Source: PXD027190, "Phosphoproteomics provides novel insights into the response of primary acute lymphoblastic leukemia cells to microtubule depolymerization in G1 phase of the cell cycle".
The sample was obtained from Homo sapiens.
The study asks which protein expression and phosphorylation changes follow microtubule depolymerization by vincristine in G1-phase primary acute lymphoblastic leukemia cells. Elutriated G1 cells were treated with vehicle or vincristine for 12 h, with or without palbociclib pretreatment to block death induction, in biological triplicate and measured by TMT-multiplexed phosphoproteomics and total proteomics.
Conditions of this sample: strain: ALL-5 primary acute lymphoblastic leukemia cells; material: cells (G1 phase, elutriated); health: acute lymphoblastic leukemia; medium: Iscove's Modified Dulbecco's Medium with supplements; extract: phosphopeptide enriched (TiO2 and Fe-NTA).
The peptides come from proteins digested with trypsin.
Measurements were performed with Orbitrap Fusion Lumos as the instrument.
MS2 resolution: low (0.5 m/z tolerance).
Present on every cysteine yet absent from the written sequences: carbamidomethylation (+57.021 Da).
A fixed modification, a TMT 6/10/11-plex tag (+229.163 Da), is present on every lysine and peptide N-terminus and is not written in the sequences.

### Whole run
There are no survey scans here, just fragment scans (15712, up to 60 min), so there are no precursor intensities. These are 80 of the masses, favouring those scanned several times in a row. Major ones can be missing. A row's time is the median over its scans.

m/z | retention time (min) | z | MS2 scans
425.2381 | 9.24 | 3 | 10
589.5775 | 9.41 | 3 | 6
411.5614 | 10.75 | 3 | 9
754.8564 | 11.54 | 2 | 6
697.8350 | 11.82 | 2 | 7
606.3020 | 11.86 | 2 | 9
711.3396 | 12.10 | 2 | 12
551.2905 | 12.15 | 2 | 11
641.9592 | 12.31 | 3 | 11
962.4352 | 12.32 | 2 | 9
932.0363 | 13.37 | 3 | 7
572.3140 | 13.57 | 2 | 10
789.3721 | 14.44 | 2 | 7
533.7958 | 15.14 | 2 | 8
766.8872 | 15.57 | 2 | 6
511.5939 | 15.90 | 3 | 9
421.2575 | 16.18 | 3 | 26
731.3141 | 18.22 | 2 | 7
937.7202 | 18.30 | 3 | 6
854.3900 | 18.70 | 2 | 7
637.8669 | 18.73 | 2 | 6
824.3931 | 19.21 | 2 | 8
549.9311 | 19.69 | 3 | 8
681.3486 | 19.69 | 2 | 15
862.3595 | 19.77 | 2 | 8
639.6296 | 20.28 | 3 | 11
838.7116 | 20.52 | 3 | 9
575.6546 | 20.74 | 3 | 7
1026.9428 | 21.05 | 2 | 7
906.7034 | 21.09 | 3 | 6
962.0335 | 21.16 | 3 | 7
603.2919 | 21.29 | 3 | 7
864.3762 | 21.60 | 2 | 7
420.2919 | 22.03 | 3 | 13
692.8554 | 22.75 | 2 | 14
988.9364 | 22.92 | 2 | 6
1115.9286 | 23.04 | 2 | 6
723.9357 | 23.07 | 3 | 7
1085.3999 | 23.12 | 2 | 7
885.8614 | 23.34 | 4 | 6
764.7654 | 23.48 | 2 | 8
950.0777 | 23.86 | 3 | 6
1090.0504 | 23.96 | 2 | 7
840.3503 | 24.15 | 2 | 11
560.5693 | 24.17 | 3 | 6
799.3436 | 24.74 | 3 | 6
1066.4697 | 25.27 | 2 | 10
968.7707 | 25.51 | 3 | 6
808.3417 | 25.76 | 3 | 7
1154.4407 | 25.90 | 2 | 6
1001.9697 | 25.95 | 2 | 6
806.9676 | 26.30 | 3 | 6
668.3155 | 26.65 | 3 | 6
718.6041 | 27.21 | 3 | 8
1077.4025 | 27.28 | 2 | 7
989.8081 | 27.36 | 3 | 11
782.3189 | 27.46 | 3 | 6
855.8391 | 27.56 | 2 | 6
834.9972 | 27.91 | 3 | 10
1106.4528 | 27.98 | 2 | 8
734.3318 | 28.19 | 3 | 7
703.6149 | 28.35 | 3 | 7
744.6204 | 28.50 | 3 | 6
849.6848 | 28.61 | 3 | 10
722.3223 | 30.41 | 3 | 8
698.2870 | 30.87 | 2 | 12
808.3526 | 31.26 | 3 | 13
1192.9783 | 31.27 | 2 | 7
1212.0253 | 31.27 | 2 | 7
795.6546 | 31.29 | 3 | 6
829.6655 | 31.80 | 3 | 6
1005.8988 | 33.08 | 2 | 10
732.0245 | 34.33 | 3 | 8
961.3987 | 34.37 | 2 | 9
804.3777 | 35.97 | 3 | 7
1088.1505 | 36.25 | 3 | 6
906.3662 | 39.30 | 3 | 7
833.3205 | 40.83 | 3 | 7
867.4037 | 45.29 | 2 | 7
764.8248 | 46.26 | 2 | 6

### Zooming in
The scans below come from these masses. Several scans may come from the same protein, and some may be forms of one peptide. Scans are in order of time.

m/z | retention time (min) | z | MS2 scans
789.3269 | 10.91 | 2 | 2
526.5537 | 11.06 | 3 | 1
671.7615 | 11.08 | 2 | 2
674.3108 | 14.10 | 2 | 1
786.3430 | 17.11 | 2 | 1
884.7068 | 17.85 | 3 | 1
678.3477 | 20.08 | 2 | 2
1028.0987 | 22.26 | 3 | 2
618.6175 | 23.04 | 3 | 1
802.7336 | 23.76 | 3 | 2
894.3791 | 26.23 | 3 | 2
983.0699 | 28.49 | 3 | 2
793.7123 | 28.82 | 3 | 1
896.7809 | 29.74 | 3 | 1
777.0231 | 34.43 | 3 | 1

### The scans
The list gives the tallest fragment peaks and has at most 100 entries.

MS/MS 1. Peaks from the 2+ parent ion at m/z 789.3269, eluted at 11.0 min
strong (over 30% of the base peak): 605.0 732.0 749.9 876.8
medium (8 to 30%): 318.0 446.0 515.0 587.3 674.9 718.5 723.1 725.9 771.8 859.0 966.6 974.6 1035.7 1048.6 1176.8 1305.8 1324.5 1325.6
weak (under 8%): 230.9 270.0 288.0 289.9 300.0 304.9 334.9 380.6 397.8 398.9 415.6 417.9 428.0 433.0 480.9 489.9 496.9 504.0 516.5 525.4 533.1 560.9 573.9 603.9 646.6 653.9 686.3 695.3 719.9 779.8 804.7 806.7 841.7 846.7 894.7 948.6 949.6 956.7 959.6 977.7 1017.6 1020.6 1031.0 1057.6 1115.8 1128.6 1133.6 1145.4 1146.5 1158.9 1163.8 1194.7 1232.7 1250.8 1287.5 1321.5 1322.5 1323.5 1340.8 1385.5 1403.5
Rank 1: SQS[Phospho]CSDTAQER
Reliability: 0.85
Also possible: S[Phospho]QSCSDTAQER - 0.10
Labelled peaks (first sequence): y5-NH3 (587.3), y8 (966.6), b8-H3PO4 (1048.6), b8 (1146.5), b10 (1403.5)

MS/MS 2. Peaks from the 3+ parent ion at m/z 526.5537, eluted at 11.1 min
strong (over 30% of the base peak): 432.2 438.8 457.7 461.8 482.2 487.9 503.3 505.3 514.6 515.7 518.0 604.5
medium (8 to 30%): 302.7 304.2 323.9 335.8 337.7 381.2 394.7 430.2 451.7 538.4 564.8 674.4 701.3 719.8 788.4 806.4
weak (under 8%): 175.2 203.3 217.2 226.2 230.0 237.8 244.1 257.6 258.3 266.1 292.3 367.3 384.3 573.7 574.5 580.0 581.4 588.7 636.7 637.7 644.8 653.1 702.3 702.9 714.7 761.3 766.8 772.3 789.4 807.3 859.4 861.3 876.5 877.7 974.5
Rank 1: S[Phospho]QSCSDTAQER
Reliability: 0.60
Also possible: SQS[Phospho]CSDTAQER - 0.40
Labelled peaks (first sequence): y1 (175.2), y5++ (302.7), y2 (304.2), b4-H3PO4++ (337.7), b5-H3PO4++ (381.2), b5++ (430.2), y3 (432.2), b6-H3PO4++ (438.8), b6++ (487.9), y4 (503.3), b7++ (538.4), b8-H2O++ (564.8), y5 (604.5), b9++ (637.7), b4-H3PO4 (674.4), y6-H2O (701.3), b5-H3PO4 (761.3), b4 (772.3), y7-H2O (788.4), y7-H2O 13C (789.4), y7 (806.4), y7 13C (807.3), b5 (859.4), b6-H3PO4 (876.5), b6-H3PO4 13C (877.7), b6 (974.5)

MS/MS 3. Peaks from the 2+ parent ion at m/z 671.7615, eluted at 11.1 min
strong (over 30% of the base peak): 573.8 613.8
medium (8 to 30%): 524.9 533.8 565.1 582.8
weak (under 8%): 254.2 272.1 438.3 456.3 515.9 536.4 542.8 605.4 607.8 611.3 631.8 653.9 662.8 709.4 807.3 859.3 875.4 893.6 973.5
Rank 1: S[Phospho]SRS[Phospho]PS[Phospho]PR
Reliability: 0.50
Also possible: SS[Phospho]RS[Phospho]PS[Phospho]PR - 0.35; another sequence or form - 0.15
Labelled peaks (first sequence): y2-H2O (254.2), y2 (272.1), y4-H3PO4 (438.3), a2 (456.3), y5-H3PO4 (605.4), precursor-H2O++ (662.8), b4-H3PO4 (709.4), b4 (807.3), y6 (859.3), b6-H3PO4 (973.5)

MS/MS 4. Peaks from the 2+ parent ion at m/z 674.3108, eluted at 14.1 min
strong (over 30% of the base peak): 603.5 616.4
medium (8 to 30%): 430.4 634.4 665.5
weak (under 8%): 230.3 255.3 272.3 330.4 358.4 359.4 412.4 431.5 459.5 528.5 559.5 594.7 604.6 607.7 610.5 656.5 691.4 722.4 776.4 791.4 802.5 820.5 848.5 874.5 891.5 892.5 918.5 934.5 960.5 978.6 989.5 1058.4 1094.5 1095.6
Rank 1: QTS[Phospho]YEASPR
Reliability: 0.95
Also possible: none
Labelled peaks: y2-NH3 (255.3), y2 (272.3), b1 (358.4), y4 (430.4), b2 (459.5), b3-H3PO4 (528.5), precursor-H2O++ (665.5), b4-H3PO4 (691.4), y6 (722.4), y7-H3PO4 (791.4), b5-H3PO4 (820.5), b6-H3PO4 (891.5), y8-H3PO4 (892.5), b5 (918.5), b7-H3PO4 (978.6), b6 (989.5), b7-H2O (1058.4)

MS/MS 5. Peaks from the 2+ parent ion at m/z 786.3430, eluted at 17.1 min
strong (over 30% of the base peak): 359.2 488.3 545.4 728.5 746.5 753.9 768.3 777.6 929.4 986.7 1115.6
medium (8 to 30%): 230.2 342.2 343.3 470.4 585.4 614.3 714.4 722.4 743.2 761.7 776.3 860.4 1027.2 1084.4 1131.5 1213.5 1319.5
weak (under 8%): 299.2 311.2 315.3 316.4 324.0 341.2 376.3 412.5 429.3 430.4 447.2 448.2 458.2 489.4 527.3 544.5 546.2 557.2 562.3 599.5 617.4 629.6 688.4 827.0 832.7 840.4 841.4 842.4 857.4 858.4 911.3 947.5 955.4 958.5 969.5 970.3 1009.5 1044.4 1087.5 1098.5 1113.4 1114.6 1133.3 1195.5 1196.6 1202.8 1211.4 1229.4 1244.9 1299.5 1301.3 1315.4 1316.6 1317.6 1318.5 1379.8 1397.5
Rank 1: LSDS[Phospho]ENEEPSR
Reliability: 0.99
Also possible: none
Labelled peaks: a1 (315.3), y3-H2O (341.2), y3-NH3 (342.2), b1 (343.3), y3 (359.2), b2 (430.4), y4-H2O (470.4), y4 (488.3), y4 13C (489.4), b3-H2O (527.3), b3 (545.4), b3 13C (546.2), b4-H3PO4 (614.3), y5 (617.4), precursor-H2O++ (777.6), b5 (841.4), y7-H2O (842.4), b6-H3PO4 (857.4), b6-H3PO4 13C (858.4), y7 (860.4), y8-H3PO4 (929.4), b6 (955.4), y8 (1027.2), y9-H3PO4 (1044.4), b7 (1084.4), b8-H3PO4 (1115.6), y10-H3PO4 (1131.5), b8-H2O (1195.5), b8 (1213.5), y10 (1229.4), b10-H3PO4 (1299.5)

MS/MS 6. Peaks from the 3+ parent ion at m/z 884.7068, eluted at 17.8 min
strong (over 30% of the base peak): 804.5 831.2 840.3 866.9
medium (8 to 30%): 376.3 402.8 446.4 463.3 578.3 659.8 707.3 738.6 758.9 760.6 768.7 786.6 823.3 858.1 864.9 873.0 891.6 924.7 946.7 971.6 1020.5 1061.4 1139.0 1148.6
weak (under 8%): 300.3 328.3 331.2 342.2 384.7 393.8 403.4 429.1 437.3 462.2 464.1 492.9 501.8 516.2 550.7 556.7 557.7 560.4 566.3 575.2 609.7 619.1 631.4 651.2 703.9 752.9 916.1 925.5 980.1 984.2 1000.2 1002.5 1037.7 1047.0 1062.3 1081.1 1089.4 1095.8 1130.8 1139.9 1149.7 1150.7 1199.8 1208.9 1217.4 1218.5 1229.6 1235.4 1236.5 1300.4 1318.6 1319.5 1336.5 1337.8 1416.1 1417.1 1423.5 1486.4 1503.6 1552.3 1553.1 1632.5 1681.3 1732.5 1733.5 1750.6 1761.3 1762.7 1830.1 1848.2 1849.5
Rank 1: TN[Deamidated]GQEADDSST[Phospho]SEESPEDSK
Reliability: 0.85
Also possible: another sequence or form - 0.15
Labelled peaks: b1 (331.2), y1 (376.3), y5++ (402.8), y2 (463.3), y3-H2O (560.4), y3 (578.3), b4 (631.4), b11-H3PO4++ (659.8), y4 (707.3), b5 (760.6), y5-H2O (786.6), y5 (804.5), b6 (831.2), y6 (891.6), b16-H3PO4++ or b15++ (924.7), b7 or y15++ (946.7), y7 (1020.5), b8 (1061.4), b8 13C (1062.3), b19++ (1139.0), b9 (1148.6), b11-H3PO4 (1318.6), b11-H3PO4 13C (1319.5), b12 (1503.6)

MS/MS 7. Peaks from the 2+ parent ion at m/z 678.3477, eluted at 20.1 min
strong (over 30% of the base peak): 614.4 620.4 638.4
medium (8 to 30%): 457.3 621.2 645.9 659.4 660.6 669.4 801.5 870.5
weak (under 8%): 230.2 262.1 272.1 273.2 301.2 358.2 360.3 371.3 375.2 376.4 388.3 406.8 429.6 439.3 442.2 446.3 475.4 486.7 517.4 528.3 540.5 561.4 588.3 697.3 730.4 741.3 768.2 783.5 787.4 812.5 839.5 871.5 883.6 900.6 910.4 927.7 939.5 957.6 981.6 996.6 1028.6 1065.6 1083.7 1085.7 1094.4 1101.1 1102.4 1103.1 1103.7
Rank 1: ASS[Phospho]AAAAAALSR
Reliability: 0.95
Also possible: none
Labelled peaks: y2 (262.1), a1 (273.2), b1 (301.2), y3-NH3 (358.2), a2 (360.3), y3 (375.2), b2 (388.3), y4 (446.3), b3-H3PO4 (457.3), y5 (517.4), b4-H3PO4 (528.3), y6 (588.3), y7 (659.4), b5 (697.3), y8 (730.4), b7-H3PO4 (741.3), y9-H2O (783.5), y9 (801.5), b8-H3PO4 (812.5), b7 (839.5), y10-H3PO4 (870.5), y10-H3PO4 13C (871.5), b9-H3PO4 (883.6), b8 (910.4), y11-H3PO4 (957.6), b10-H3PO4 (996.6), b11-H3PO4 (1083.7)

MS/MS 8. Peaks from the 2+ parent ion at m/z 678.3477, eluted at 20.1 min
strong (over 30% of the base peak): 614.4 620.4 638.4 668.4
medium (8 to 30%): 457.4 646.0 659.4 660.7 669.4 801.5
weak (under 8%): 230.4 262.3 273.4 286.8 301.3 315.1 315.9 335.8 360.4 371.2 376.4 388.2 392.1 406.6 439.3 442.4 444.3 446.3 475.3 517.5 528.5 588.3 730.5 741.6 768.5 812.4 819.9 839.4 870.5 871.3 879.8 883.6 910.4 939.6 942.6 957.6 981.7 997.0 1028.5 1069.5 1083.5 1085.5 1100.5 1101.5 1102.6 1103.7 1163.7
Same precursor as scan 7 and at about the same time. Recurring here: scan 7's b1, b2, b7, y4, y6, y7, y8 and y9.
Rank 1: ASS[Phospho]AAAAAALSR
Reliability: 0.95
Also possible: none
Labelled peaks: a1 (273.4), b1 (301.3), b2 (388.2), y4 (446.3), b3-H3PO4 (457.4), y6 (588.3), y7 (659.4), y8 (730.5), b7-H3PO4 (741.6), b6 (768.5), y9 (801.5), b8-H3PO4 (812.4), b7 (839.4), y10-H3PO4 (870.5), y10-H3PO4 13C (871.3), b9-H3PO4 (883.6), y11-H3PO4 (957.6)

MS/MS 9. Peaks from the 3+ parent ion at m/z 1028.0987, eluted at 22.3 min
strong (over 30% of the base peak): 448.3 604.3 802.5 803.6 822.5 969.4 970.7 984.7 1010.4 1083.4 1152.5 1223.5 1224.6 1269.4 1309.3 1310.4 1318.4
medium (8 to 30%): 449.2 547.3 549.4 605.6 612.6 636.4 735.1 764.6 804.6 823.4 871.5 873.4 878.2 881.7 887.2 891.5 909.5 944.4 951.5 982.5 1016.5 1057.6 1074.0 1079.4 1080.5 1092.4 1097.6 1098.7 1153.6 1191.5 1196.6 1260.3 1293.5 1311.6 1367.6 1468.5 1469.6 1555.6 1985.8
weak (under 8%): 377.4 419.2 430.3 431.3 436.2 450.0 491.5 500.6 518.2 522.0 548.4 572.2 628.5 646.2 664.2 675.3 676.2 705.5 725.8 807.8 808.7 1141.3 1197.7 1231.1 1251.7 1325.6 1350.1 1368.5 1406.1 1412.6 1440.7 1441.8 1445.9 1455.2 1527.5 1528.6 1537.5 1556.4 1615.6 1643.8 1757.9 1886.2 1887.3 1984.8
Rank 1: M[Oxidation]GSDGESDQASGTSSDEVQS[Phospho]PTGVCLR
Reliability: 0.98
Also possible: none
Labelled peaks: y3-H2O (430.3), y3-NH3 (431.3), y8-H3PO4++ (436.2), y3 (448.3), y3 13C (449.2), y4 (547.3), y4 13C (548.4), y9++ (549.4), y5 (604.3), b4 (636.4), b5-H2O (675.3), y6 (705.5), b13-H2O++ (725.8), b13++ (735.1), y13++ (764.6), y7 (802.5), y7 13C (803.6), y14++ (807.8), y8-H3PO4 (871.5), y17-H3PO4++ (881.7), y16++ (887.2), b7 (909.5), y8-H2O (951.5), y8 (969.4), b18-H2O++ (984.7), b19++ (1057.6), y9-H2O or y20-NH3++ (1079.4), y9-NH3 (1080.5), b20-H3PO4++ (1092.4), y9 (1097.6), y10-H3PO4 (1098.7), b9 (1152.5), b9 13C (1153.6), b22-H3PO4++ (1191.5), y10 (1196.6), y10 13C (1197.7), b10 (1223.5), b10 13C (1224.6), b22-H2O++ (1231.1), b24-H3PO4++ (1269.4), b11-NH3 (1293.5), b24-H2O++ (1309.3), b24++ (1318.4), y11 (1325.6), b12 (1367.6), b12 13C (1368.5), y12 (1440.7), y12 13C (1441.8), b13 (1468.5), b13 13C (1469.6), y13 (1527.5), b14-H2O (1537.5), b14 (1555.6), b14 13C (1556.4)

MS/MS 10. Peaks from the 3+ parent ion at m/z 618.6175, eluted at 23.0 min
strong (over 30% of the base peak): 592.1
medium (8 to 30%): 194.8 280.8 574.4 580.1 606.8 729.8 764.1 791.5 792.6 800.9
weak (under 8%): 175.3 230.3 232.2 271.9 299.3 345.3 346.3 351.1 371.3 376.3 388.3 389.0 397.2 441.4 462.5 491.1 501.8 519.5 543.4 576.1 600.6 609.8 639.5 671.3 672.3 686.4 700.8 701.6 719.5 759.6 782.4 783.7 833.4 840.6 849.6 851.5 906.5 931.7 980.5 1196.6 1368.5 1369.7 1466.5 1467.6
Rank 1: S[Phospho]GYSLNFSEGDGRR
Reliability: 0.95
Also possible: none
Labelled peaks: y1 (175.3), y3++ (194.8), y5++ (280.8), y3-NH3 (371.3), y3 (388.3), y7++ (389.0), b1 (397.2), y8++ (462.5), y9++ (519.5), y5-NH3 (543.4), b8-H2O++ (574.4), y10++ (576.1), y6-NH3 (672.3), b4-H2O (686.4), b5-H3PO4 (719.5), y13++ (729.8), b13-H3PO4++ (791.5), b6-H3PO4 (833.4), b13++ (840.6), y8-NH3 (906.5), b7-H3PO4 (980.5), b9-H3PO4 (1196.6), b11-H3PO4 (1368.5), b11-H3PO4 13C (1369.7), b11 (1466.5), b11 13C (1467.6)

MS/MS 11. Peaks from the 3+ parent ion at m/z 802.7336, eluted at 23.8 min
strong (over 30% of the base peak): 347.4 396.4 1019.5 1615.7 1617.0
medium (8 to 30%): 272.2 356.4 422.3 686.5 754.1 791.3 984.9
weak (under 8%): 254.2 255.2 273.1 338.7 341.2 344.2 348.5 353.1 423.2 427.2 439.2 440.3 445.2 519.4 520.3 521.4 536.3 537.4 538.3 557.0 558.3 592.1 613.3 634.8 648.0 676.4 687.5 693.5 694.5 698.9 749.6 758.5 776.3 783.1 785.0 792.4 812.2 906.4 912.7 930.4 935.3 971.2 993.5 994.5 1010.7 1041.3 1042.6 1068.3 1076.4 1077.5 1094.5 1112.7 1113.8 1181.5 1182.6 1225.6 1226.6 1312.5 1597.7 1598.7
Rank 1: NTLQPEEALSTSDPRVS[Phospho]PR
Reliability: 0.99
Also possible: none
Labelled peaks: y2-H2O (254.2), y2 (272.2), y3-H3PO4 (341.2), y6-H3PO4++ (347.4), y6++ (396.4), y3-NH3 (422.3), y3-NH3 13C (423.2), b2-H2O (427.2), y3 (439.2), y4-H3PO4 (440.3), b3 (558.3), y5-H2O (676.4), b4 (686.5), b4 13C (687.5), y6-H3PO4 (693.5), y6 (791.3), y6 13C (792.4), b15++ (935.3), b16++ (984.9), b17-H3PO4++ (1019.5), b7 (1041.3), y9-NH3 (1077.5), b8 (1112.7), b8 13C (1113.8), b9 (1225.6), b13-H2O (1597.7), b13-H2O 13C (1598.7), b13 (1615.7)

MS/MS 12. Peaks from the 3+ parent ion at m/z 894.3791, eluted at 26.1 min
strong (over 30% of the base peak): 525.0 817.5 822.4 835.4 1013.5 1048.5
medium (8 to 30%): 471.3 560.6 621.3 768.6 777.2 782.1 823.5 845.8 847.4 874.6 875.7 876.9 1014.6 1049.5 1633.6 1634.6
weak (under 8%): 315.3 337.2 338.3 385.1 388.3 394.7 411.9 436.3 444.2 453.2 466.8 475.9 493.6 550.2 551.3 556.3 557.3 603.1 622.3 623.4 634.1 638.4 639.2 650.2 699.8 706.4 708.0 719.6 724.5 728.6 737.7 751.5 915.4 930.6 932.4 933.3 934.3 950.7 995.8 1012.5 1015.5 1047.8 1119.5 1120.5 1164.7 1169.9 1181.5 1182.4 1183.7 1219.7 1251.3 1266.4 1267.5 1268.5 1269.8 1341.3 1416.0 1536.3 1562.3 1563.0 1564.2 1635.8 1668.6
Rank 1: MNSFLEYPILS[Phospho]SGDSGTCS[Phospho]AR
Reliability: 0.20
Also possible: MNSFLEYPILS[Phospho]SGDS[Phospho]GTCSAR - 0.15; MNSFLEYPILSS[Phospho]GDSGTCS[Phospho]AR - 0.10; MNSFLEYPILSS[Phospho]GDS[Phospho]GTCSAR - 0.10; another sequence or form - 0.45
Labelled peaks (first sequence): b10++ (719.6), b5 (822.4), b5 13C (823.5), y8-H3PO4 (835.4), y8-H2O (915.4), y16++ (930.6), b14++ (932.4), y8 (933.3), y8 13C (934.3)

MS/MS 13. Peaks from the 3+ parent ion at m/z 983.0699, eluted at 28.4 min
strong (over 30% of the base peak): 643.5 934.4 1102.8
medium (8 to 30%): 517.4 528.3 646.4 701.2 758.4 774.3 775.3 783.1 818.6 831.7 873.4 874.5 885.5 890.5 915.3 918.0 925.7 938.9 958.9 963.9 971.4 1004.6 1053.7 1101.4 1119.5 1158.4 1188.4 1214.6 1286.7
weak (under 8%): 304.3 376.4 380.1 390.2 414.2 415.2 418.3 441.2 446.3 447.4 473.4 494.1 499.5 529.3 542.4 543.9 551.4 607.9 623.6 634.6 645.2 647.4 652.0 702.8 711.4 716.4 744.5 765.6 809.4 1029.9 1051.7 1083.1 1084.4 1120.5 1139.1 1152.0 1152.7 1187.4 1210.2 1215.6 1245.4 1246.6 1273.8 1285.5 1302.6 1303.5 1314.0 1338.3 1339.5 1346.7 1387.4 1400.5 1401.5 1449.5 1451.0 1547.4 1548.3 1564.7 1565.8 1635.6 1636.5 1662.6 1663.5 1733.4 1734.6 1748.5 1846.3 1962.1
Rank 1: STVEEDNDS[Phospho]GGFDALDLDDDSHER
Reliability: 0.99
Also possible: none
Labelled peaks: b2 (418.3), y3 (441.2), b3 (517.4), y4 (528.3), y4 13C (529.3), y10++ (607.9), y11++ or y5 (643.5), b4 (646.4), b4 13C (647.4), y12++ (701.2), y6 (758.4), b12++ or y13++ (774.3), b13-H3PO4++ (783.1), b14-H3PO4++ (818.6), y15++ or b13++ (831.7), y7 (873.4), y7 13C (874.5), b6 (890.5), y16++ or b15-H2O++ (915.3), b7 (1004.6), y9 (1101.4), y20-H3PO4++ (1102.8), b8 (1119.5), b8 13C (1120.5), y10 (1214.6), y10 13C (1215.6), b22-H3PO4++ (1273.8), y11 (1285.5), b9 (1286.7), b11-H3PO4 (1302.6), b11-H3PO4 13C (1303.5), b23-H3PO4++ (1338.3), b13-H3PO4 (1564.7), b13-H3PO4 13C (1565.8), b13 (1662.6), b13 13C (1663.5)

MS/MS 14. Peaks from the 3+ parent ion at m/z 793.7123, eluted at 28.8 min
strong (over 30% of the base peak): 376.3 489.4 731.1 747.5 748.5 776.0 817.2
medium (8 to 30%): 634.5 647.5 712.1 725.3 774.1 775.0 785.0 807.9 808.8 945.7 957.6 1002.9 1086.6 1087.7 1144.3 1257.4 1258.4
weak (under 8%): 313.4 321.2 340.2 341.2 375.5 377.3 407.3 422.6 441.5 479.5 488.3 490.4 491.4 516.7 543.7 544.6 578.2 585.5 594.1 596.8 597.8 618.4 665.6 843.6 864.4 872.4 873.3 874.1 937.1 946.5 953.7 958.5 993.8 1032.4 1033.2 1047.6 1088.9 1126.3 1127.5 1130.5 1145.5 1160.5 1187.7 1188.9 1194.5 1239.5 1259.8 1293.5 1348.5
Rank 1: SSTEIPLETCCSS[Phospho]ELK
Reliability: 0.60
Also possible: SSTEIPLETCCS[Phospho]SELK - 0.35
Labelled peaks (first sequence): y1 (376.3), y1 13C (377.3), y2 (489.4), y2 13C (490.4), b9-H2O++ (585.5), y7++ (596.8), y3 (618.4), b4 (634.5), y8++ (647.5), y9++ (712.1), b5 (747.5), b5 13C (748.5), y11-H2O++ (807.9), y11++ (817.2), y12-H2O++ (864.4), y5 (872.4), y5 13C (873.3), b14-H2O++ (937.1), b14++ (945.7), b15-H3PO4++ (953.7), b7 (957.6), b7 13C (958.5), b15++ (1002.9), b8 (1086.6), b8 13C (1087.7), b9 (1187.7), b9 13C (1188.9), y8 (1293.5)

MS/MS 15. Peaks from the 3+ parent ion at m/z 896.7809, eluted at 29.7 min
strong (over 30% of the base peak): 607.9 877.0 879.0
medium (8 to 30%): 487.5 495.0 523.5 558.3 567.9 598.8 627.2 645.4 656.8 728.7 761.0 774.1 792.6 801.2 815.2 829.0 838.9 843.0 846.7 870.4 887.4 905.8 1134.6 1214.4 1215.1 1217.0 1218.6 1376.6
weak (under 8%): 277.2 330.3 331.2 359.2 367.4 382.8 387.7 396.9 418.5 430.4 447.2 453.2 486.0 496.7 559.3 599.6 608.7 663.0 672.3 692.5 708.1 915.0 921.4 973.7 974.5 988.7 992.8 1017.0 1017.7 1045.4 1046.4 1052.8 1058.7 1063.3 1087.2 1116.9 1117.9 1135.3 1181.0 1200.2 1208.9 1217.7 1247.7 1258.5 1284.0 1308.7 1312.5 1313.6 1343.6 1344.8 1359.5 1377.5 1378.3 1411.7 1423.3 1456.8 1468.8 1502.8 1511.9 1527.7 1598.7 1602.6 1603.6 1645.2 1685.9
Rank 1: EAQSFISAAIEPESGKS[Phospho]NER
Reliability: 0.70
Also possible: EAQSFISAAIEPES[Phospho]GKSNER - 0.30
Labelled peaks (first sequence): b1 (359.2), b2 (430.4), y7-H3PO4++ (495.0), b3 (558.3), y9-H3PO4++ (607.9), b4-H2O or y15-H2O+++ (627.2), b4 (645.4), y9++ (656.8), y10-H3PO4++ (672.3), b5 (792.6), b6-H2O (887.4), y16-H3PO4++ (973.7), b7-H2O (974.5), y17-H3PO4++ (1017.0), b16++ (1052.8), b8 (1063.3), b17-H3PO4++ (1087.2), b9 (1134.6), b19-H3PO4++ (1208.9), b10 (1247.7), y9 (1312.5), y9 13C (1313.6), y10-H3PO4 (1343.6), y10-H3PO4 13C (1344.8), b11 (1376.6), b11 13C (1377.5), y12-H3PO4 (1527.7), y14-H3PO4 (1685.9)

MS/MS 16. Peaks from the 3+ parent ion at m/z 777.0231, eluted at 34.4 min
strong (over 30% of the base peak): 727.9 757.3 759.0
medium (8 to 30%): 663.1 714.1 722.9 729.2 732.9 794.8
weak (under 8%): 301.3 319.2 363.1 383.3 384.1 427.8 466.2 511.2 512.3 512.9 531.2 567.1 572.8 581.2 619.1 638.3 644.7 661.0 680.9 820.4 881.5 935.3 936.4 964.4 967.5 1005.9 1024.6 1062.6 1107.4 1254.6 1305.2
Rank 1: ADDLLPLGDQT[Phospho]QDGDFGSR
Reliability: 0.99
Also possible: none
Labelled peaks: y3 (319.2), y4 (466.2), y5 (581.2), y6 (638.3), y13-H2O++ (729.2), b5 (757.3), y15-H3PO4++ (794.8), y8 (881.5), y9-H3PO4 (964.4), b7 (967.5)

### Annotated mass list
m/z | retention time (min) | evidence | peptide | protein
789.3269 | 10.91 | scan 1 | SQS[Phospho]CSDTAQER (site uncertain) | RNF169
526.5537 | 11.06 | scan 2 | S[Phospho]QSCSDTAQER (site uncertain) | RNF169
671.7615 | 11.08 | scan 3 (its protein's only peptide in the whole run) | S[Phospho]SRS[Phospho]PS[Phospho]PR (site uncertain) | SREK1 (rests on one peptide)
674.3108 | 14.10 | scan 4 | QTS[Phospho]YEASPR | RNF169
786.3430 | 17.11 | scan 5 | LSDS[Phospho]ENEEPSR | RNF169
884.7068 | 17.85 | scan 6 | TN[Deamidated]GQEADDSST[Phospho]SEESPEDSK | CARD11
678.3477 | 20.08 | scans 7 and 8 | ASS[Phospho]AAAAAALSR | RNF169
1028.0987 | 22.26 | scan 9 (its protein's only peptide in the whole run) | M[Oxidation]GSDGESDQASGTSSDEVQS[Phospho]PTGVCLR | CDK17 (rests on one peptide)
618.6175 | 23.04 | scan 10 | S[Phospho]GYSLNFSEGDGRR | BAZ2A
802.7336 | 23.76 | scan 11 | NTLQPEEALSTSDPRVS[Phospho]PR | CARD11
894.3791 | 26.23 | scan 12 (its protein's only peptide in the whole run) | MNSFLEYPILS[Phospho]SGDSGTCS[Phospho]AR (only a guess) | HOXA1, if the peptide is right (rests on one peptide)
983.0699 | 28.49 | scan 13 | STVEEDNDS[Phospho]GGFDALDLDDDSHER | CARD11
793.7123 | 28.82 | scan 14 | SSTEIPLETCCSS[Phospho]ELK (site uncertain) | RNF169
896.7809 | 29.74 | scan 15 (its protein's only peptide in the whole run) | EAQSFISAAIEPESGKS[Phospho]NER (site uncertain) | SREK1 (rests on one peptide)
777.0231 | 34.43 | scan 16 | ADDLLPLGDQT[Phospho]QDGDFGSR | SART1

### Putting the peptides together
- Scans 1, 2, 4, 5, 7, 8 and 14: 5 peptides of E3 ubiquitin-protein ligase RNF169 (RNF169, Q8NCN4). These scans cover residues 10-21, 246-256, 290-300, 421-429 and 520-535 of its 708 residues.
- Scans 3 and 15: 2 peptides of Splicing regulatory glutamine/lysine-rich protein 1 (SREK1, Q8WXA9). These scans cover residues 168-187 and 403-410 of its 508 residues.
- Scans 6, 11 and 13: 3 peptides of Caspase recruitment domain-containing protein 11 (CARD11, Q9BXL7). These scans cover residues 469-488, 585-608 and 870-888 of its 1154 residues.